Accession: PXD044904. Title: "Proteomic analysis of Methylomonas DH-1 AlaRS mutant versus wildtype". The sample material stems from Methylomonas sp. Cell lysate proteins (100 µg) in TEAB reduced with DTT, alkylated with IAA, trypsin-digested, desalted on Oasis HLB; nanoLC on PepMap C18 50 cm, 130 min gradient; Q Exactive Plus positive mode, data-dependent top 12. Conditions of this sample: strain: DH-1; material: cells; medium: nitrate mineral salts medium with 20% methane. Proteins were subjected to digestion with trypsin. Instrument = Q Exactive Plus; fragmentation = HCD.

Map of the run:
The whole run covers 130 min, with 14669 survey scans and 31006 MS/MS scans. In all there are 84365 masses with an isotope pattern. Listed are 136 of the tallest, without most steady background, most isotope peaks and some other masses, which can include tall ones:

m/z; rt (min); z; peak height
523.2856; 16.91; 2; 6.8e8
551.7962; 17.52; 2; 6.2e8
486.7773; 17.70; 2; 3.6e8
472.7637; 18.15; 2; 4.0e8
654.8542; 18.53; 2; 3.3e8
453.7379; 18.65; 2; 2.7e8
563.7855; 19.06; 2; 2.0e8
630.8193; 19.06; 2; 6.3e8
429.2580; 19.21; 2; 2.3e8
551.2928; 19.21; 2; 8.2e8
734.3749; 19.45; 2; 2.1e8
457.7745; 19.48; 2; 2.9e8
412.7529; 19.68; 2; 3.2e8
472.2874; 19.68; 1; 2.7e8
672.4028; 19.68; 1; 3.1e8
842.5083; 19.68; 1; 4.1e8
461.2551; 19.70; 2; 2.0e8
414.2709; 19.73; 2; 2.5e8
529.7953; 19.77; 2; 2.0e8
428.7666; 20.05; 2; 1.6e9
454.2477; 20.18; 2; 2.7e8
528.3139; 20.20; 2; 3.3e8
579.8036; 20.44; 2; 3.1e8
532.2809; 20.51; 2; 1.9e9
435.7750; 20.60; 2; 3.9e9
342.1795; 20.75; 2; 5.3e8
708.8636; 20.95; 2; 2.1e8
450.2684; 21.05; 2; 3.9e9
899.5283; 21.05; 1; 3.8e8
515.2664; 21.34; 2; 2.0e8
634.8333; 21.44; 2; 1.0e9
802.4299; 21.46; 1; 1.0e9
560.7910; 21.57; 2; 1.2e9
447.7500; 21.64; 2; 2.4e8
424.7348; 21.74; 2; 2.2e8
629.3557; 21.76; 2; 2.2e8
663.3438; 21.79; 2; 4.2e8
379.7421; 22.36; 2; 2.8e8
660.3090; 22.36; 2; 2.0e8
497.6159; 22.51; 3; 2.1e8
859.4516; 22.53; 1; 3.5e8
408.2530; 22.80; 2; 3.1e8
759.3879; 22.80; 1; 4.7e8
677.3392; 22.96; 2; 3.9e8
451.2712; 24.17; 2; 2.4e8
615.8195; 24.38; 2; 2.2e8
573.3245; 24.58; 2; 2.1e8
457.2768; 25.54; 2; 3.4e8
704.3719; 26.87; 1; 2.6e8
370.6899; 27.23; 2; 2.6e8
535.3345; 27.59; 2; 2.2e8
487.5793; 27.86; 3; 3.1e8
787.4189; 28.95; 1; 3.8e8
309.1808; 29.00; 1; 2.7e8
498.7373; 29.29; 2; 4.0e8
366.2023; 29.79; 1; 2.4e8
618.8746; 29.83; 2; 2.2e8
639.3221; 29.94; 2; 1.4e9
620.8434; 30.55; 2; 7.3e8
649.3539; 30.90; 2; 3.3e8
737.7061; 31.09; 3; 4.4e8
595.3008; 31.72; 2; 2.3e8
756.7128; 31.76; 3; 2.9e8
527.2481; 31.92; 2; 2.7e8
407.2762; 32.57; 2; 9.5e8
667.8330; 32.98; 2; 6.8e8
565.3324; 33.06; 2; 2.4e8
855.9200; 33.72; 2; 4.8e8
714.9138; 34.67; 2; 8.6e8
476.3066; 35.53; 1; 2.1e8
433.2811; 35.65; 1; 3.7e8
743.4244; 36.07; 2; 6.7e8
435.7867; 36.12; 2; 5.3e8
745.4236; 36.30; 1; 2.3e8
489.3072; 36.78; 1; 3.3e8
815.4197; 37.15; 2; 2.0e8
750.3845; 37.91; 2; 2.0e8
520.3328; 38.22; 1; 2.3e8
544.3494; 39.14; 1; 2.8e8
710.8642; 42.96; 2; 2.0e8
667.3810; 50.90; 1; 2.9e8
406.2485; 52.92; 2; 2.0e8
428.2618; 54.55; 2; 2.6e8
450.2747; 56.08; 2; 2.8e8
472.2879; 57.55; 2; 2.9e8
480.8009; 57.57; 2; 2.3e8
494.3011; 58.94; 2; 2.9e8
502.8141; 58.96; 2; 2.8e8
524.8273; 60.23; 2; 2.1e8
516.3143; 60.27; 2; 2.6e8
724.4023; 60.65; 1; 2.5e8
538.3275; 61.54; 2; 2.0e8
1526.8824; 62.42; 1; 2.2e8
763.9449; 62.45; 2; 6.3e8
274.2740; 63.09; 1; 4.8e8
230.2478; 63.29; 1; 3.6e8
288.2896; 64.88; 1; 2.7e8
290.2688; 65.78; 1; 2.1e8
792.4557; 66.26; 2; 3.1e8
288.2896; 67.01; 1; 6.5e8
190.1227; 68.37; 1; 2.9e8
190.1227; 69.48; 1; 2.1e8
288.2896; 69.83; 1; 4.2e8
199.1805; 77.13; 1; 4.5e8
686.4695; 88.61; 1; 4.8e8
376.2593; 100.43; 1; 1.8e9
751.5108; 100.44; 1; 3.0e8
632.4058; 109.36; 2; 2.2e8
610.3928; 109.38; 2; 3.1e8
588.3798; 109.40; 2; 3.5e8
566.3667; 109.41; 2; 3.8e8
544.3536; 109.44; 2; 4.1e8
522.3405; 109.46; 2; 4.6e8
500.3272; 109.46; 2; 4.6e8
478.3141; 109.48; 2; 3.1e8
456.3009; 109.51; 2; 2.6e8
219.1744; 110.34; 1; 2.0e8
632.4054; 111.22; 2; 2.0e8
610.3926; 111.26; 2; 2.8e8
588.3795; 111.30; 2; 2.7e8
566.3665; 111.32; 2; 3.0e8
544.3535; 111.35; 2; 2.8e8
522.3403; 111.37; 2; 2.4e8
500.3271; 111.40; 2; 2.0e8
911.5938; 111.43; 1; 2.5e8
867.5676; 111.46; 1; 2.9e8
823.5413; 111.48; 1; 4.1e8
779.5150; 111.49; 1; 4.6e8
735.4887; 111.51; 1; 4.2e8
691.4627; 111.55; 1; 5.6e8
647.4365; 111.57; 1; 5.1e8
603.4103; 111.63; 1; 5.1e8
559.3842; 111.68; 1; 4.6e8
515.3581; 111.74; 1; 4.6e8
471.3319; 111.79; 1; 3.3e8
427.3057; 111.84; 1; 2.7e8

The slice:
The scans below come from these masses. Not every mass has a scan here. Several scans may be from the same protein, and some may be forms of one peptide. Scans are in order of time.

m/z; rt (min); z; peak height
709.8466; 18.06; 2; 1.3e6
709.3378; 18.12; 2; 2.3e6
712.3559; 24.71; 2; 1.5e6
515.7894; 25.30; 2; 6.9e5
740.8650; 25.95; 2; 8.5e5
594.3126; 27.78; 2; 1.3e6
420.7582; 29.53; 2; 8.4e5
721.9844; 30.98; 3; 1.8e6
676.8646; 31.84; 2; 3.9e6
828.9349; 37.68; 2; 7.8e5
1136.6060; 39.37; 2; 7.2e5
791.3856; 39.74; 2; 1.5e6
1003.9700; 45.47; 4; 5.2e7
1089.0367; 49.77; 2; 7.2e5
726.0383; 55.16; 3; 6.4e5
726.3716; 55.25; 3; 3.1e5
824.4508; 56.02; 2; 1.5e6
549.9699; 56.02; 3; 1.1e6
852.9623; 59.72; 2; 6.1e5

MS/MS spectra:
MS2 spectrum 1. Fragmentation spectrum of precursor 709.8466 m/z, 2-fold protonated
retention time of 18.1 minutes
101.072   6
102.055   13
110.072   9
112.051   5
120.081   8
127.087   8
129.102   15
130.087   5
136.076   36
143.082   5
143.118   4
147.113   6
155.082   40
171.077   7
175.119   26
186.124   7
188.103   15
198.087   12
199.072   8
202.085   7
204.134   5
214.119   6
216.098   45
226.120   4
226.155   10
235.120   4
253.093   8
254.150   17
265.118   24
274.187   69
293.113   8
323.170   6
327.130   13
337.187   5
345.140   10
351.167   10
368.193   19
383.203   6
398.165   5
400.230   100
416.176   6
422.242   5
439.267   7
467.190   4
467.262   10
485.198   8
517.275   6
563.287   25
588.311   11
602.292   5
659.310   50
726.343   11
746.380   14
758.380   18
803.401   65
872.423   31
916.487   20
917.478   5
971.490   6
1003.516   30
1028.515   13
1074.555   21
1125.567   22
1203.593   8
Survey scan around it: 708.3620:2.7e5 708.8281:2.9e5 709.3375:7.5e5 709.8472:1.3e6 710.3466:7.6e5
Peptide: YEPGVNVGSDPQR as its M+1 isotope [0.90]
Source protein: TonB-dependent receptor (A1507_01105, A0A177NCV2, Methylomonas koyamae)
Annotated peaks: 400.230 y3, 659.310 y6, 136.076 imm. Y, 872.423 y8, 175.119 y1, 563.287 y11^2, 265.118 a2, 1125.567 y11, 368.193 internal PGVN, 758.380 y7, 254.150 internal PGV, 102.055 imm. E, 1028.515 y10, 467.262 internal PGVNV, 293.113 b2, 383.203 y3-17, 101.072 imm. Q, 971.490 y9, 602.292 y5

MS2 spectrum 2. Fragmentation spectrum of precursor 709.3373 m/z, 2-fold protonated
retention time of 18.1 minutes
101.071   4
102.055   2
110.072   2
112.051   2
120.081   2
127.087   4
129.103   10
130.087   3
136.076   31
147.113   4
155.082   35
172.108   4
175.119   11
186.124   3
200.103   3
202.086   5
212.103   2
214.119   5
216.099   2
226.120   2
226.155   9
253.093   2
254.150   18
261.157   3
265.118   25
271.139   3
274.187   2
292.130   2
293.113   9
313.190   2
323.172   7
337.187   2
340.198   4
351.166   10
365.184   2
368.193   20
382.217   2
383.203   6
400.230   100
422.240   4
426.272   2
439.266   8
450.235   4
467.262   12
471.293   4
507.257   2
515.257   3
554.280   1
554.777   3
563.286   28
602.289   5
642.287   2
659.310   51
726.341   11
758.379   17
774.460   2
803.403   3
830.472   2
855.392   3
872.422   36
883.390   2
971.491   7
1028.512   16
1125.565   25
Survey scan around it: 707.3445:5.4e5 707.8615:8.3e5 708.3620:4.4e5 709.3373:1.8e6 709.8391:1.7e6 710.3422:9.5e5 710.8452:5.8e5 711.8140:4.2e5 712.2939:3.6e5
Peptide: YEPGVNVGSDPQR [0.99]
Source protein: TonB-dependent receptor (A1507_01105, A0A177NCV2, Methylomonas koyamae)
Annotated peaks: 400.230 y3, 659.310 y6, 872.422 y8, 155.082 internal PG, 136.076 imm. Y, 563.286 y11^2, 1125.565 y11, 265.118 a2, 368.193 internal PGVN, 254.150 internal PGV, 758.379 y7, 1028.512 y10, 467.262 internal PGVNV, 175.119 y1, 293.113 b2, 971.491 y9, 383.203 y3-17, 602.289 y5, 214.119 internal VN, 127.087 internal PG-28, 101.071 imm. Q, 855.392 y8-17, 186.124 internal VN-28, 554.777 y11-17^2, 271.139 internal GVN, 515.257 y4, 226.120 internal PQ, 313.190 internal VNV, 102.055 imm. E, 382.217 y3-18, 642.287 b6-18, 554.280 y11-18^2

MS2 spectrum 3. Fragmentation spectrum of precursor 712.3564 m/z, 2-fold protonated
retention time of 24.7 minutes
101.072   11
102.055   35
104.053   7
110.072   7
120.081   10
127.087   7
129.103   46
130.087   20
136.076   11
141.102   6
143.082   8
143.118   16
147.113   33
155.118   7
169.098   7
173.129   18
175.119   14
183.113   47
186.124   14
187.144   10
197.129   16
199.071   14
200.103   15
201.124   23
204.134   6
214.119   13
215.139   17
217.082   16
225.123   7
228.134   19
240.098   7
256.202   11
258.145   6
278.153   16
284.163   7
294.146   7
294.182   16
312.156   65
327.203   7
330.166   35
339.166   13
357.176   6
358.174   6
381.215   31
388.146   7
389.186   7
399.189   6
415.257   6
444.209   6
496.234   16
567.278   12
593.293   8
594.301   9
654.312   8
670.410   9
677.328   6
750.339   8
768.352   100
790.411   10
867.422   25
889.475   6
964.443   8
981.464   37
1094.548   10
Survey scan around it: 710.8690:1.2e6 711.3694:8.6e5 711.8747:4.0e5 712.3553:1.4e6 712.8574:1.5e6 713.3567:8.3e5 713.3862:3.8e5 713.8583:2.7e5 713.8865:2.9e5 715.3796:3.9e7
Peptide: LSEINVGGSADSFK [0.99]
Source protein: CshA domain-containing protein (A1356_00090, A0A291IP37, Methylomonas koyamae)
Annotated peaks: 768.352 y8, 312.156 b3-18, 183.113 b2-18, 129.103 y1-18, 981.464 y10, 102.055 imm. E, 330.166 b3, 147.113 y1, 381.215 y3, 867.422 y9, 201.124 b2, 130.087 y1-17, 228.134 internal IN, 173.129 a2, 217.082 internal SE, 294.182 y2, 199.071 internal SE-18, 186.124 internal NV-28, 214.119 internal NV, 339.166 internal EIN-18, 567.278 y5, 120.081 imm. F, 1094.548 y11, 964.443 y10-17, 750.339 y8-18, 654.312 y6, 327.203 internal INV, 444.209 internal SEIN, 357.176 internal EIN

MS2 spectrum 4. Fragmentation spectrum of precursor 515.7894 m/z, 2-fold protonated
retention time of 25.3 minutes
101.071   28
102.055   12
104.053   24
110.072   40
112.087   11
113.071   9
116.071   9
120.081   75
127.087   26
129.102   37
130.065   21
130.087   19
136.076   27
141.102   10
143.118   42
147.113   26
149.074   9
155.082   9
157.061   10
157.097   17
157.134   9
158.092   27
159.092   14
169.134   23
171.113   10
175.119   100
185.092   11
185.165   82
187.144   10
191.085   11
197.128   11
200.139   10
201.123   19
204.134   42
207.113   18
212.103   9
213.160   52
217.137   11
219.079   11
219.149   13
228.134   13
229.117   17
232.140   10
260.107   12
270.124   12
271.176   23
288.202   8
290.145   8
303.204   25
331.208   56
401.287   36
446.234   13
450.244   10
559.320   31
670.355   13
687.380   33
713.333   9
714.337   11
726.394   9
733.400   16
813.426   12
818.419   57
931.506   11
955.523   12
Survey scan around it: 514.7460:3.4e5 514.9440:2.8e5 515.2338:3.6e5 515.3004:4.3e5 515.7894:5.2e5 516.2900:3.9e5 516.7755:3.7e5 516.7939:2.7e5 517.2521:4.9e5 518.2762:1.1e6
Peptide: VLMQIDGVR [0.99]
Source protein: TonB-dependent receptor (A1507_01105, A0A177NCV2, Methylomonas koyamae)
Annotated peaks: 175.119 y1, 185.165 a2, 818.419 y7, 331.208 y3, 213.160 b2, 687.380 y6, 559.320 y5, 101.071 imm. Q, 158.092 y1-17, 104.053 imm. M, 670.355 y6-17, 446.234 y4, 112.087 imm. R-17, 931.506 y8

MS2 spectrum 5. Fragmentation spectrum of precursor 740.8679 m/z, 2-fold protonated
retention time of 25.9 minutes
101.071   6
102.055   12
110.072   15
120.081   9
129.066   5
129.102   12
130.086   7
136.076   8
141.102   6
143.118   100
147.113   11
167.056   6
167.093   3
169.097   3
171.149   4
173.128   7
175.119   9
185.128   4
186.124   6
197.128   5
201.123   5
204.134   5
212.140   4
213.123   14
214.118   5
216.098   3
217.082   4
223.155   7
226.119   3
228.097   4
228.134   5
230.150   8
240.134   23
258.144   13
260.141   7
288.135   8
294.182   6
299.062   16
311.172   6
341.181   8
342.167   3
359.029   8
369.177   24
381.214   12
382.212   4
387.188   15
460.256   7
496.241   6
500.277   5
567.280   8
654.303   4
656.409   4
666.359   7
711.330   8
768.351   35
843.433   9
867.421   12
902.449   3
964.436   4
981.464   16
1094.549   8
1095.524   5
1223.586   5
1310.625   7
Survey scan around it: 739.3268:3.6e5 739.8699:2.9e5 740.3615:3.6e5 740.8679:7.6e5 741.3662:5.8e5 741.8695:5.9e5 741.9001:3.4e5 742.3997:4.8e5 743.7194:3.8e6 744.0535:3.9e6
Compared with scan 3, this peptide measures about 57.02 Da heavier. Recurring here: that scan's y2, y3, y5, y6, y8, y9, y10 and y11. Moved by the same mass: that scan's b2 to 258.144, b3 to 387.188.
Peptide: (+57.02)-LSEINVGGSADSFK [0.85]
Source protein: CshA domain-containing protein (A1356_00090, A0A291IP37, Methylomonas koyamae)
Annotated peaks: 143.118 a1, 768.351 y8, 369.177 b3-18, 240.134 b2-18, 981.464 y10, 387.188 b3, 258.144 b2, 129.102 y1-18, 102.055 imm. E, 381.214 y3, 867.421 y9, 147.113 y1, 120.081 imm. F, 711.330 y7, 567.280 y5, 230.150 a2, 1094.549 y11, 1310.625 y13, 130.086 y1-17, 496.241 y4, 186.124 internal NV-28, 294.182 y2, 214.118 internal NV, 228.134 internal IN, 1223.586 y12, 500.277 b4, 654.303 y6, 217.082 internal SE, 964.436 y10-17, 216.098 internal GSA

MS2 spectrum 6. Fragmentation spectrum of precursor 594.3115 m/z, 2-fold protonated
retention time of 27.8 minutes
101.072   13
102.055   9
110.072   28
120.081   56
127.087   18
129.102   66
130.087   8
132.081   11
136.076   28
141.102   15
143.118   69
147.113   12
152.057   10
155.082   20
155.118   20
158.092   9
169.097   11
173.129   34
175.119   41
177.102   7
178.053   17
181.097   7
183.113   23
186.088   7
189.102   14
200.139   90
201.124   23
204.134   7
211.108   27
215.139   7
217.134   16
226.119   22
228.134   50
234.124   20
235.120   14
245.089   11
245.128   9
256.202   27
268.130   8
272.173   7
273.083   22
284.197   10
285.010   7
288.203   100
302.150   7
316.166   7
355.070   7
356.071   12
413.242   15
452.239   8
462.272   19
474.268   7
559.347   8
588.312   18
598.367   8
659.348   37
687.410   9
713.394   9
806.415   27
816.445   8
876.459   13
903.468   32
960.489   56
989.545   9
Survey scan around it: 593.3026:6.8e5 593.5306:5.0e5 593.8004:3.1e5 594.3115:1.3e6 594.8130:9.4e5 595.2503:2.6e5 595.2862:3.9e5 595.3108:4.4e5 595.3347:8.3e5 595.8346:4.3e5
Peptide: NLGPFANADIR [0.99]
Source protein: TonB-dependent receptor (A1507_01105, A0A177NCV2, Methylomonas koyamae)
Annotated peaks: 288.203 y2, 200.139 a2, 120.081 imm. F, 960.489 y9, 228.134 b2, 175.119 y1, 659.348 y6, 903.468 y8, 806.415 y7, 211.108 b2-17, 155.082 internal GP, 588.312 y5, 127.087 internal GP-28, 217.134 internal PF-28, 158.092 y1-17, 245.128 internal PF, 452.239 y8^2, 268.130 b3-17, 316.166 internal PFA, 186.088 internal AN, 302.150 internal GPF, 474.268 y4

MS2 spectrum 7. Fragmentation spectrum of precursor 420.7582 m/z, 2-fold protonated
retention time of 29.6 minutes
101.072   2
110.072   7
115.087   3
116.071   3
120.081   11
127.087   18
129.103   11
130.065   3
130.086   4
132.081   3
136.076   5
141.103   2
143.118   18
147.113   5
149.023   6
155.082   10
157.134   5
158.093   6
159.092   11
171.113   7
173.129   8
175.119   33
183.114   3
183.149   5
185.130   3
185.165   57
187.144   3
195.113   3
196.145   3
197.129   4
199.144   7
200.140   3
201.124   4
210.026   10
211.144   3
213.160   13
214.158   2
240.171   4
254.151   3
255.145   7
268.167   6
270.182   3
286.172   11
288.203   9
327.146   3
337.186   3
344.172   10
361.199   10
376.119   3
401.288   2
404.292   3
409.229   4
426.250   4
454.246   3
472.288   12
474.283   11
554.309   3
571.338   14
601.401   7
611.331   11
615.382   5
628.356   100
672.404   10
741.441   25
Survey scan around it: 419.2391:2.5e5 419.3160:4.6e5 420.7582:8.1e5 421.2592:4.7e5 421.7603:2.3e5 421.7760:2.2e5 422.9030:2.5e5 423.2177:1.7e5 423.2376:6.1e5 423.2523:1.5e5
Peptide: VLGPLWR [0.99]
Source protein: Helicase (A1355_06175, A0A177NLT4, Methylomonas koyamae)
Annotated peaks: 628.356 y5, 185.165 a2, 175.119 y1, 741.441 y6, 143.118 internal LG-28, 127.087 internal GP-28, 571.338 y4, 213.160 b2, 474.283 y3, 286.172 y4^2, 611.331 y5-17, 159.092 imm. W, 344.172 y2-17, 361.199 y2, 155.082 internal GP, 171.113 internal LG, 268.167 internal LGP, 158.093 y1-17, 183.149 internal PL-28, 270.182 b3, 211.144 internal PL, 554.309 y4-17, 454.246 internal GPLW

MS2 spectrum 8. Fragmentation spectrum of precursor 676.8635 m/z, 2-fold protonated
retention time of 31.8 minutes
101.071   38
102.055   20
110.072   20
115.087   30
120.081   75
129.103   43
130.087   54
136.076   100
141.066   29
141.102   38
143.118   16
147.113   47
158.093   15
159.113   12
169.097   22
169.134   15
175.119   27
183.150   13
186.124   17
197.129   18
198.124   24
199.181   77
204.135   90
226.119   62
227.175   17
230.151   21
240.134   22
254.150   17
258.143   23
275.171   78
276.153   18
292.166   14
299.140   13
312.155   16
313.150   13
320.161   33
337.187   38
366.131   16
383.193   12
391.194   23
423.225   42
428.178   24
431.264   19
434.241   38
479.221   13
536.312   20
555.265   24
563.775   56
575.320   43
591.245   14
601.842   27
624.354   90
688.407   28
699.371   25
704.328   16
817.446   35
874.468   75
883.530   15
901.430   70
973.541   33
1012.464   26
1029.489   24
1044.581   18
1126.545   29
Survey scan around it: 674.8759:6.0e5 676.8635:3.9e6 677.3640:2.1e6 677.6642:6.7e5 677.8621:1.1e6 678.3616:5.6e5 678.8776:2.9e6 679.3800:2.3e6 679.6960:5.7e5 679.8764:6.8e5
Peptide: LLPQSDYLFEK [0.90]
Source protein: TonB-dependent receptor (A1507_01105, A0A177NCV2, Methylomonas koyamae)
Annotated peaks: 136.076 imm. Y, 199.181 a2, 120.081 imm. F, 901.430 y7, 563.775 y9^2, 130.087 y1-17, 147.113 y1, 129.103 y1-18, 423.225 y3, 101.071 imm. Q, 1126.545 y9, 1012.464 y8-17, 699.371 y5, 1029.489 y8, 555.265 y9-17^2, 428.178 internal PQSD, 258.143 y2-18, 102.055 imm. E, 536.312 y4, 276.153 y2, 227.175 b2, 366.131 internal SDY, 704.328 internal PQSDYL, 591.245 internal PQSDY, 313.150 internal PQS

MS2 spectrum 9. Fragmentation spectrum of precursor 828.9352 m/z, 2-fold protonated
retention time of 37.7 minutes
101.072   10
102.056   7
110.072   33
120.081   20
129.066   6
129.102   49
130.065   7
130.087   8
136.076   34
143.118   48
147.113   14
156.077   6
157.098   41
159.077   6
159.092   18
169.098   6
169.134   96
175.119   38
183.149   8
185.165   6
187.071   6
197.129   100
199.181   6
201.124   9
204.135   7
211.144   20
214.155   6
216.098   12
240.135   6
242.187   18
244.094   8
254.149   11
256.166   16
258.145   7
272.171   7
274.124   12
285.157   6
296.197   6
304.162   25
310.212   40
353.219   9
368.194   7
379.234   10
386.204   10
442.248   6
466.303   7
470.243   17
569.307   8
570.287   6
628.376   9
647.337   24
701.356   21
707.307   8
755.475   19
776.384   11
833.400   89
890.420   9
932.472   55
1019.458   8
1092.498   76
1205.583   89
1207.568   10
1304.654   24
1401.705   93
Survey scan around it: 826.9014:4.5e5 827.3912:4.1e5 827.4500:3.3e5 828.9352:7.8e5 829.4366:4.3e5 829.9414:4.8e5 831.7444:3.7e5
Peptide: GVVPVLC(+57.02)VGETLEER [0.99]
Source protein: Triosephosphate isomerase (tpiA, A0ABY2CJ90, Methylomonas methanica)
Annotated peaks: 197.129 internal VP, 169.134 internal VP-28, 1401.705 y12, 833.400 y7, 1205.583 y10, 1092.498 y9, 932.472 y8, 129.102 a2, 157.098 b2, 310.212 internal PVL, 175.119 y1, 304.162 y2, 647.337 y5, 1304.654 y11, 701.356 y12^2, 470.243 internal PVLC(+57.02), 256.166 b3, 274.124 internal LC(+57.02), 776.384 y6, 353.219 b4, 102.056 imm. E, 296.197 internal VVP, 187.071 internal GE, 159.077 internal GE-28

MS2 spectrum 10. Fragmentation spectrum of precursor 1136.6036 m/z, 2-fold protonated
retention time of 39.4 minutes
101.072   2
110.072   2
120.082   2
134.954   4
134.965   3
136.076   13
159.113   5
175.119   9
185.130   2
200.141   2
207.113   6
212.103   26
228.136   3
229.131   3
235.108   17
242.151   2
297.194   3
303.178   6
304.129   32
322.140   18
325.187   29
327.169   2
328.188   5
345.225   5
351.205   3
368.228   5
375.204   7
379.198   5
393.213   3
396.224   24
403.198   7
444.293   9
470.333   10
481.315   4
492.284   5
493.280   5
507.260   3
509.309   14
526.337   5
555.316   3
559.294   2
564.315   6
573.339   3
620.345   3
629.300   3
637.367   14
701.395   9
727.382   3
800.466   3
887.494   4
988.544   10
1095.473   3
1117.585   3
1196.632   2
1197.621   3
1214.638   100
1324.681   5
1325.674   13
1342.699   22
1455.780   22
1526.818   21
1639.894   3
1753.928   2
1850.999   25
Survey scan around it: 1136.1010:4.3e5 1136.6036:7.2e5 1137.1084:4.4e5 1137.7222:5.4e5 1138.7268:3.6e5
Peptide: YASVPNLALQPETSVGAEVGLR as its M+1 isotope [0.99]
Source protein: TonB-dependent receptor (A1507_01105, A0A177NCV2, Methylomonas koyamae)
Annotated peaks: 1214.638 y12, 304.129 b3-18, 325.187 internal PNL, 212.103 internal PN, 1850.999 y18, 396.224 internal PNLA, 1455.780 y14, 1342.699 y13, 1526.818 y15, 322.140 b3, 235.108 b2, 637.367 internal PNLALQ, 509.309 internal PNLAL, 136.076 imm. Y, 1325.674 y13-17, 988.544 y10, 701.395 y7, 444.293 y4, 175.119 y1, 403.198 b4-18, 207.113 a2, 1324.681 y13-18, 345.225 y3, 887.494 y9, 800.466 y8, 1197.621 y12-17, 1117.585 y11, 228.136 internal NL, 727.382 b7-18, 1639.894 y16, 573.339 y5, 200.141 internal NL-28, 101.072 imm. Q, 242.151 internal LQ, 1196.632 y12-18, 185.130 internal LA, 559.294 y11^2

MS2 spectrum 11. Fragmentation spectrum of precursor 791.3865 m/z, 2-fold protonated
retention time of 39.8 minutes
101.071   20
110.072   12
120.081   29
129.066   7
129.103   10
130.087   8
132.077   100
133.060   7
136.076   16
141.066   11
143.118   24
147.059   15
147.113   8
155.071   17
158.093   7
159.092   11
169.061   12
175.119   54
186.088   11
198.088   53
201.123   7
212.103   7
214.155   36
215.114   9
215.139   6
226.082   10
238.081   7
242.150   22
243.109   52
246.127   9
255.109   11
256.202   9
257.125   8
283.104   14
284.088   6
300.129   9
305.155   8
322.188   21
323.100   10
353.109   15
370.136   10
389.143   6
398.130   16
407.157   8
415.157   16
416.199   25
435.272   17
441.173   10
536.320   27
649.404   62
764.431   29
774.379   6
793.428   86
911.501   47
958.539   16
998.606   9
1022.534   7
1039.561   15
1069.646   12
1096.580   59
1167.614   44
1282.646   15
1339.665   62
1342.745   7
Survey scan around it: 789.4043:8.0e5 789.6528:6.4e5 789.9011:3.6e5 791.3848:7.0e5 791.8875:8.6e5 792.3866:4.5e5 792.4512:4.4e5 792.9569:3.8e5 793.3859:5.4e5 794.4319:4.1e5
Peptide: (+57.02)-GQGDAGQFDLTLFR [0.60]
Source protein: TonB-dependent receptor (A1507_01105, A0A177NCV2, Methylomonas koyamae), if the peptide is right
Annotated peaks: 1339.665 y12, 649.404 y5, 1096.580 y9, 175.119 y1, 243.109 b2, 911.501 y7, 1167.614 y10, 764.431 y6, 120.081 imm. F, 536.320 y4, 322.188 y2, 101.071 imm. Q, 435.272 y3, 398.130 b4-17, 415.157 b4, 1282.646 y11, 1039.561 y8, 283.104 b3-17, 186.088 internal QG, 226.082 b2-17, 300.129 b3, 215.114 a2, 257.125 internal AGQ, 158.093 y1-17, 1022.534 y8-17, 129.066 internal AG, 215.139 internal LT

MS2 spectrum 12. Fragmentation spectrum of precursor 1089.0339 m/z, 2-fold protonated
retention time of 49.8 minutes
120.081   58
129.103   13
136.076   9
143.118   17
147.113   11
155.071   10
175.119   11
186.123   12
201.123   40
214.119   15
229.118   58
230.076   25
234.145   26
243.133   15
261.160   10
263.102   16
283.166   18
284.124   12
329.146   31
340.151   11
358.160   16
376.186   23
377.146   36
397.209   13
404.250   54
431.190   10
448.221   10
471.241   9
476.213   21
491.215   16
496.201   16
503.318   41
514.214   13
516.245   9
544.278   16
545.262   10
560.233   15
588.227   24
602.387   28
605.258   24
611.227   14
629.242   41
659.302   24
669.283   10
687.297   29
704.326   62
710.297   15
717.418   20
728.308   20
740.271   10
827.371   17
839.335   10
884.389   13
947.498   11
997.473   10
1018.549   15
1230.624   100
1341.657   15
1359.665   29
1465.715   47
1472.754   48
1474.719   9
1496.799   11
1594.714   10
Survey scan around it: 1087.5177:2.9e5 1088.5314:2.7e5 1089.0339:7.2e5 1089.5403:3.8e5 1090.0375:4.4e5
Peptide: DLFDNVIEPDASEDVVGLTK as its M+1 isotope [0.99]
Source protein: Helicase (A1355_06175, A0A177NLT4, Methylomonas koyamae)
Annotated peaks: 1230.624 y12, 704.326 b6, 120.081 imm. F, 229.118 b2, 1472.754 y14, 201.123 a2, 377.146 internal FDN, 329.146 internal DNV, 687.297 b6-17, 1359.665 y13, 605.258 b5, 588.227 b5-17, 376.186 b3, 476.213 internal FDNV, 491.215 b4, 1341.657 y13-18, 1018.549 y10, 129.103 y1-18, 284.124 internal PDA, 947.498 y9, 147.113 y1

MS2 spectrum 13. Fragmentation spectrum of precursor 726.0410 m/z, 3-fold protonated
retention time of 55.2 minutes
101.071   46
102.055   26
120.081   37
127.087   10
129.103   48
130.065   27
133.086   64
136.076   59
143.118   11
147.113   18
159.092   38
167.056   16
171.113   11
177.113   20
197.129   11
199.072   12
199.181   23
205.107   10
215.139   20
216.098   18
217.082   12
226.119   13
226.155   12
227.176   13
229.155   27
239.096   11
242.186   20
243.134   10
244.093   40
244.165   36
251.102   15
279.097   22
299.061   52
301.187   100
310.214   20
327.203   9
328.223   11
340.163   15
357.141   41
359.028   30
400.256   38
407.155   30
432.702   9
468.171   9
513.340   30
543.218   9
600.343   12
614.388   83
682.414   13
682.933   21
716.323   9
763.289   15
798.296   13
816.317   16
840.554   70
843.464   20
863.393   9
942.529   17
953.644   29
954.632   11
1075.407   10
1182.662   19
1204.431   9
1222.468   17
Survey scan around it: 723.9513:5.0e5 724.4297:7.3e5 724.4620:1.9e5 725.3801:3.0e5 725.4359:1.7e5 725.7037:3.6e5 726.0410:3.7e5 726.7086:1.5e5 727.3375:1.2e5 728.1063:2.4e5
Peptide: YDQPSGDWGSELILTLVGPK as its M+1 isotope [0.99]
Source protein: TonB-dependent receptor (A1507_01105, A0A177NCV2, Methylomonas koyamae)
Annotated peaks: 301.187 y3, 614.388 y6, 840.554 y8, 136.076 imm. Y, 129.103 y1-18, 101.071 imm. Q, 357.141 internal PSGD, 400.256 y4, 159.092 imm. W, 244.165 y2, 513.340 y5, 407.155 b3, 953.644 y9, 102.055 imm. E, 279.097 b2, 310.214 internal ILT-18, 147.113 y1, 1222.468 b11, 251.102 a2, 763.289 b7, 226.155 y2-18, 328.223 internal ILT, 1075.407 b10-18, 543.218 internal PSGDW

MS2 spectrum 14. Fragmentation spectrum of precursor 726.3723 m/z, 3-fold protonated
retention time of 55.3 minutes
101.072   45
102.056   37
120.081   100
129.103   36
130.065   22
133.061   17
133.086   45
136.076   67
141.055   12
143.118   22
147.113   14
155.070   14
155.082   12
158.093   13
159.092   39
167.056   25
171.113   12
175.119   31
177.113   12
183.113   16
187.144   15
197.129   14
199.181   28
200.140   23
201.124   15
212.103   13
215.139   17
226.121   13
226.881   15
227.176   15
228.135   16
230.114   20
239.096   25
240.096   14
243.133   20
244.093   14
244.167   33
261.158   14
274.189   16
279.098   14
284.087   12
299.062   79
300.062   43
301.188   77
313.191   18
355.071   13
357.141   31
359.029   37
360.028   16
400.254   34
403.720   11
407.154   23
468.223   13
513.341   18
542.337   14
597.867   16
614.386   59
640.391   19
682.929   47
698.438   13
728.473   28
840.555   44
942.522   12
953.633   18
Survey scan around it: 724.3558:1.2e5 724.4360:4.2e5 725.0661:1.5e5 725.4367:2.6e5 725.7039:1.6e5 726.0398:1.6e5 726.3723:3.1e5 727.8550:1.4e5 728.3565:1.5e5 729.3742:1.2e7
Peptide: YDQPSGDWGSELILTLVGPK as its M+2 isotope [0.99]
Source protein: TonB-dependent receptor (A1507_01105, A0A177NCV2, Methylomonas koyamae)
Annotated peaks: 301.188 y3, 136.076 imm. Y, 614.386 y6, 101.072 imm. Q, 840.555 y8, 159.092 imm. W, 102.056 imm. E, 129.103 y1-18, 400.254 y4, 244.167 y2, 357.141 internal PSGD, 407.154 b3, 953.633 y9, 513.341 y5, 147.113 y1, 279.098 b2

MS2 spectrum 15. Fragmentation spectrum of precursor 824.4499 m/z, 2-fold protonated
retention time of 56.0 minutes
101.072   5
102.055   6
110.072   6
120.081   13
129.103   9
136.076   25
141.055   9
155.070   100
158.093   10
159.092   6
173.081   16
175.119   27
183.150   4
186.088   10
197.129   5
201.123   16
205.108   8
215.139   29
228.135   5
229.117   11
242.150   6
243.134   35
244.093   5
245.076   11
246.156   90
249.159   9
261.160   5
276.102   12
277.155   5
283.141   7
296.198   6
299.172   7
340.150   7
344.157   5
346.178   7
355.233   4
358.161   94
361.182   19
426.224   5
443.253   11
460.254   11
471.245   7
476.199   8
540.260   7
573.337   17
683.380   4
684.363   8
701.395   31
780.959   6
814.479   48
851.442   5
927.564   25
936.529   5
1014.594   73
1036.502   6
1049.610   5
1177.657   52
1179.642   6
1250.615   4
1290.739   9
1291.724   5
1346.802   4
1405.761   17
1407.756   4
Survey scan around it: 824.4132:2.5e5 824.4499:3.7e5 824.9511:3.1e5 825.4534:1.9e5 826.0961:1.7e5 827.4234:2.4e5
Peptide: LEDLYSLLQLVDAR [0.99]
Source protein: Helicase (A1355_06175, A0A177NLT4, Methylomonas koyamae)
Annotated peaks: 358.161 b3, 246.156 y2, 1014.594 y9, 1177.657 y10, 814.479 y7, 243.134 b2, 701.395 y6, 215.139 a2, 175.119 y1, 136.076 imm. Y, 927.564 y8, 361.182 y3, 573.337 y5, 1405.761 y12, 201.123 internal SL, 460.254 y4, 245.076 internal ED, 229.117 internal DL, 443.253 a4, 158.093 y1-17, 249.159 internal LY-28, 1290.739 y11, 684.363 y6-17, 340.150 b3-18, 471.245 b4, 102.055 imm. E, 242.150 internal LQ, 101.072 imm. Q, 277.155 internal LY, 344.157 y3-17, 355.233 internal LLQ, 683.380 y6-18

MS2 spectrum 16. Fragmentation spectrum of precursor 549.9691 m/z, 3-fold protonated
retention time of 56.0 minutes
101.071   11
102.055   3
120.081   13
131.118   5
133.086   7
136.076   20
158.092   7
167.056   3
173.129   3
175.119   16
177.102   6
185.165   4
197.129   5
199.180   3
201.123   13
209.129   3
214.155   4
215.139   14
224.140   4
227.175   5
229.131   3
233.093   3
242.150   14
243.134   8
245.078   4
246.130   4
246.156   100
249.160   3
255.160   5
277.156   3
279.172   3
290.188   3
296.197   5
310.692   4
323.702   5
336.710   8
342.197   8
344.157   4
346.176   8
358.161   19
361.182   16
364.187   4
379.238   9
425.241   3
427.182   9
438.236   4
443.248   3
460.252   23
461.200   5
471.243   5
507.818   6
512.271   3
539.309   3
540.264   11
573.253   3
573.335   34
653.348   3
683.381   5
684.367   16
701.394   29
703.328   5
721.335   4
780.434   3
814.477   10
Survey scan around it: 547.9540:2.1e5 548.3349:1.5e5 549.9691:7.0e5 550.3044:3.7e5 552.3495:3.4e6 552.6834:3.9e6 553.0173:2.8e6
The same neutral mass as scan 15, in a different charge state and at about the same time. Recurring here: scan 15's b4, y1, y2, y3, y4, y5, y6 and y7.
Peptide: LEDLYSLLQLVDAR [0.99]
Source protein: Helicase (A1355_06175, A0A177NLT4, Methylomonas koyamae)
Annotated peaks: 246.156 y2, 573.335 y5, 701.394 y6, 460.252 y4, 136.076 imm. Y, 358.161 b3, 684.367 y6-17, 175.119 y1, 361.182 y3, 242.150 internal LQ, 215.139 a2, 201.123 internal SL, 101.071 imm. Q, 814.477 y7, 243.134 b2, 342.197 y6-18^2, 346.176 internal LYS-18, 158.092 y1-17, 703.328 b6-18, 471.243 b4, 683.381 y6-18, 227.175 internal LL, 721.335 b6, 245.078 internal ED, 214.155 internal LQ-28, 364.187 internal LYS, 344.157 y3-17, 277.156 internal LY, 229.131 y2-17, 512.271 y13^3, 443.248 a4, 249.160 internal LY-28, 199.180 internal LL-28, 173.129 internal SL-28, 102.055 imm. E

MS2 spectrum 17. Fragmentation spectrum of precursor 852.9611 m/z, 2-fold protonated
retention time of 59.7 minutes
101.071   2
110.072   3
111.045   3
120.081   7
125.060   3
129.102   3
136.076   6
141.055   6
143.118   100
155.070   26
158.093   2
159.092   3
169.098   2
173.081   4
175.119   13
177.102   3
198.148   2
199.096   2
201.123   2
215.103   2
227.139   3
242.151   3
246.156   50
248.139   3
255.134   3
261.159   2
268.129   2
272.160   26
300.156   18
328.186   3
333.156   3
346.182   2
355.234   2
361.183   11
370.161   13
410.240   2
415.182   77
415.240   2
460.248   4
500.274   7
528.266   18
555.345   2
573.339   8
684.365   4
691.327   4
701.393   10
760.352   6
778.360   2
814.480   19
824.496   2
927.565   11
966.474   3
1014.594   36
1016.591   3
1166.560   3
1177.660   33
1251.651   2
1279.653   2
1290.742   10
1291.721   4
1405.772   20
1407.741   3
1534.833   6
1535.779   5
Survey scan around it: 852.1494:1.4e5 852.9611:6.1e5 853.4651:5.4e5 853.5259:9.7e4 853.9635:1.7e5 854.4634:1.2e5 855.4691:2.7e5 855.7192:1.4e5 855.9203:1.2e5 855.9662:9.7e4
Against scan 16, this peptide measures about 57.02 Da heavier. The peaks in common include that scan's y1, y2, y3, y4, y5, y6 and y7. Moved by the same mass: scan 16's b2 to 300.156, b3 to 415.182, b4 to 528.266, b6 to 778.360.
Peptide: (+57.02)-LEDLYSLLQLVDAR [0.70]
Source protein: Helicase (A1355_06175, A0A177NLT4, Methylomonas koyamae), if the peptide is right
Annotated peaks: 143.118 a1, 415.182 b3, 246.156 y2, 1014.594 y9, 1177.660 y10, 272.160 a2, 1405.772 y12, 814.480 y7, 528.266 b4, 300.156 b2, 175.119 y1, 927.565 y8, 361.183 y3, 1290.742 y11, 701.393 y6, 573.339 y5, 500.274 a4, 760.352 b6-18, 136.076 imm. Y, 691.327 b5, 460.248 y4, 684.365 y6-17, 328.186 internal LVD, 242.151 internal LQ, 355.234 internal LLQ, 158.093 y1-17, 201.123 internal SL, 101.071 imm. Q, 215.103 internal VD, 778.360 b6

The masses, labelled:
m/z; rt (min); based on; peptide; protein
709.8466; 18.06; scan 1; YEPGVNVGSDPQR as its M+1 isotope; TonB-dependent receptor (A0A177NCV2)
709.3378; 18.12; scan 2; YEPGVNVGSDPQR; TonB-dependent receptor (A0A177NCV2)
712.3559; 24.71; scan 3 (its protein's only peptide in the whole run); LSEINVGGSADSFK; CshA domain-containing protein (A0A291IP37) (rests on one peptide)
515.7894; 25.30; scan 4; VLMQIDGVR; TonB-dependent receptor (A0A177NCV2)
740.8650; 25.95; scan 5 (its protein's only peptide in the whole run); (+57.02)-LSEINVGGSADSFK; CshA domain-containing protein (A0A291IP37) (rests on one peptide)
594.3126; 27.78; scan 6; NLGPFANADIR; TonB-dependent receptor (A0A177NCV2)
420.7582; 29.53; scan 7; VLGPLWR; Helicase (A0A177NLT4)
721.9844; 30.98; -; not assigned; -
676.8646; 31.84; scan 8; LLPQSDYLFEK; TonB-dependent receptor (A0A177NCV2)
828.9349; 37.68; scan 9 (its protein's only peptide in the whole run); GVVPVLC(+57.02)VGETLEER; tpiA (rests on one peptide)
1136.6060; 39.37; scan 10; YASVPNLALQPETSVGAEVGLR as its M+1 isotope; TonB-dependent receptor (A0A177NCV2)
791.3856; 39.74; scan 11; (+57.02)-GQGDAGQFDLTLFR (uncertain); TonB-dependent receptor (A0A177NCV2), if the peptide is right
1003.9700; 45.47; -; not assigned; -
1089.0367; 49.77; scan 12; DLFDNVIEPDASEDVVGLTK as its M+1 isotope; Helicase (A0A177NLT4)
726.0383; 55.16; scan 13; YDQPSGDWGSELILTLVGPK as its M+1 isotope; TonB-dependent receptor (A0A177NCV2)
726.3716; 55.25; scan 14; YDQPSGDWGSELILTLVGPK as its M+2 isotope; TonB-dependent receptor (A0A177NCV2)
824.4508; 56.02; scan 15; LEDLYSLLQLVDAR; Helicase (A0A177NLT4)
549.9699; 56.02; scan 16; LEDLYSLLQLVDAR; Helicase (A0A177NLT4)
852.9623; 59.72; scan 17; (+57.02)-LEDLYSLLQLVDAR (uncertain); Helicase (A0A177NLT4), if the peptide is right

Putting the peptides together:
- Scans 1, 2, 4, 6, 8, 10, 13 and 14: 6 peptides of TonB-dependent receptor (A1507_01105, A0A177NCV2, Methylomonas koyamae). These scans cover residues 68-80, 96-104, 462-472, 530-551, 661-680 and 741-751 of its 769 residues. Scan 11 may belong here too.
- Scans 7, 12, 15 and 16: 3 peptides of Helicase (A1355_06175, A0A177NLT4, Methylomonas koyamae). These scans cover residues 464-484 and 741-760 of its 1010 residues. Scan 17 may belong here too.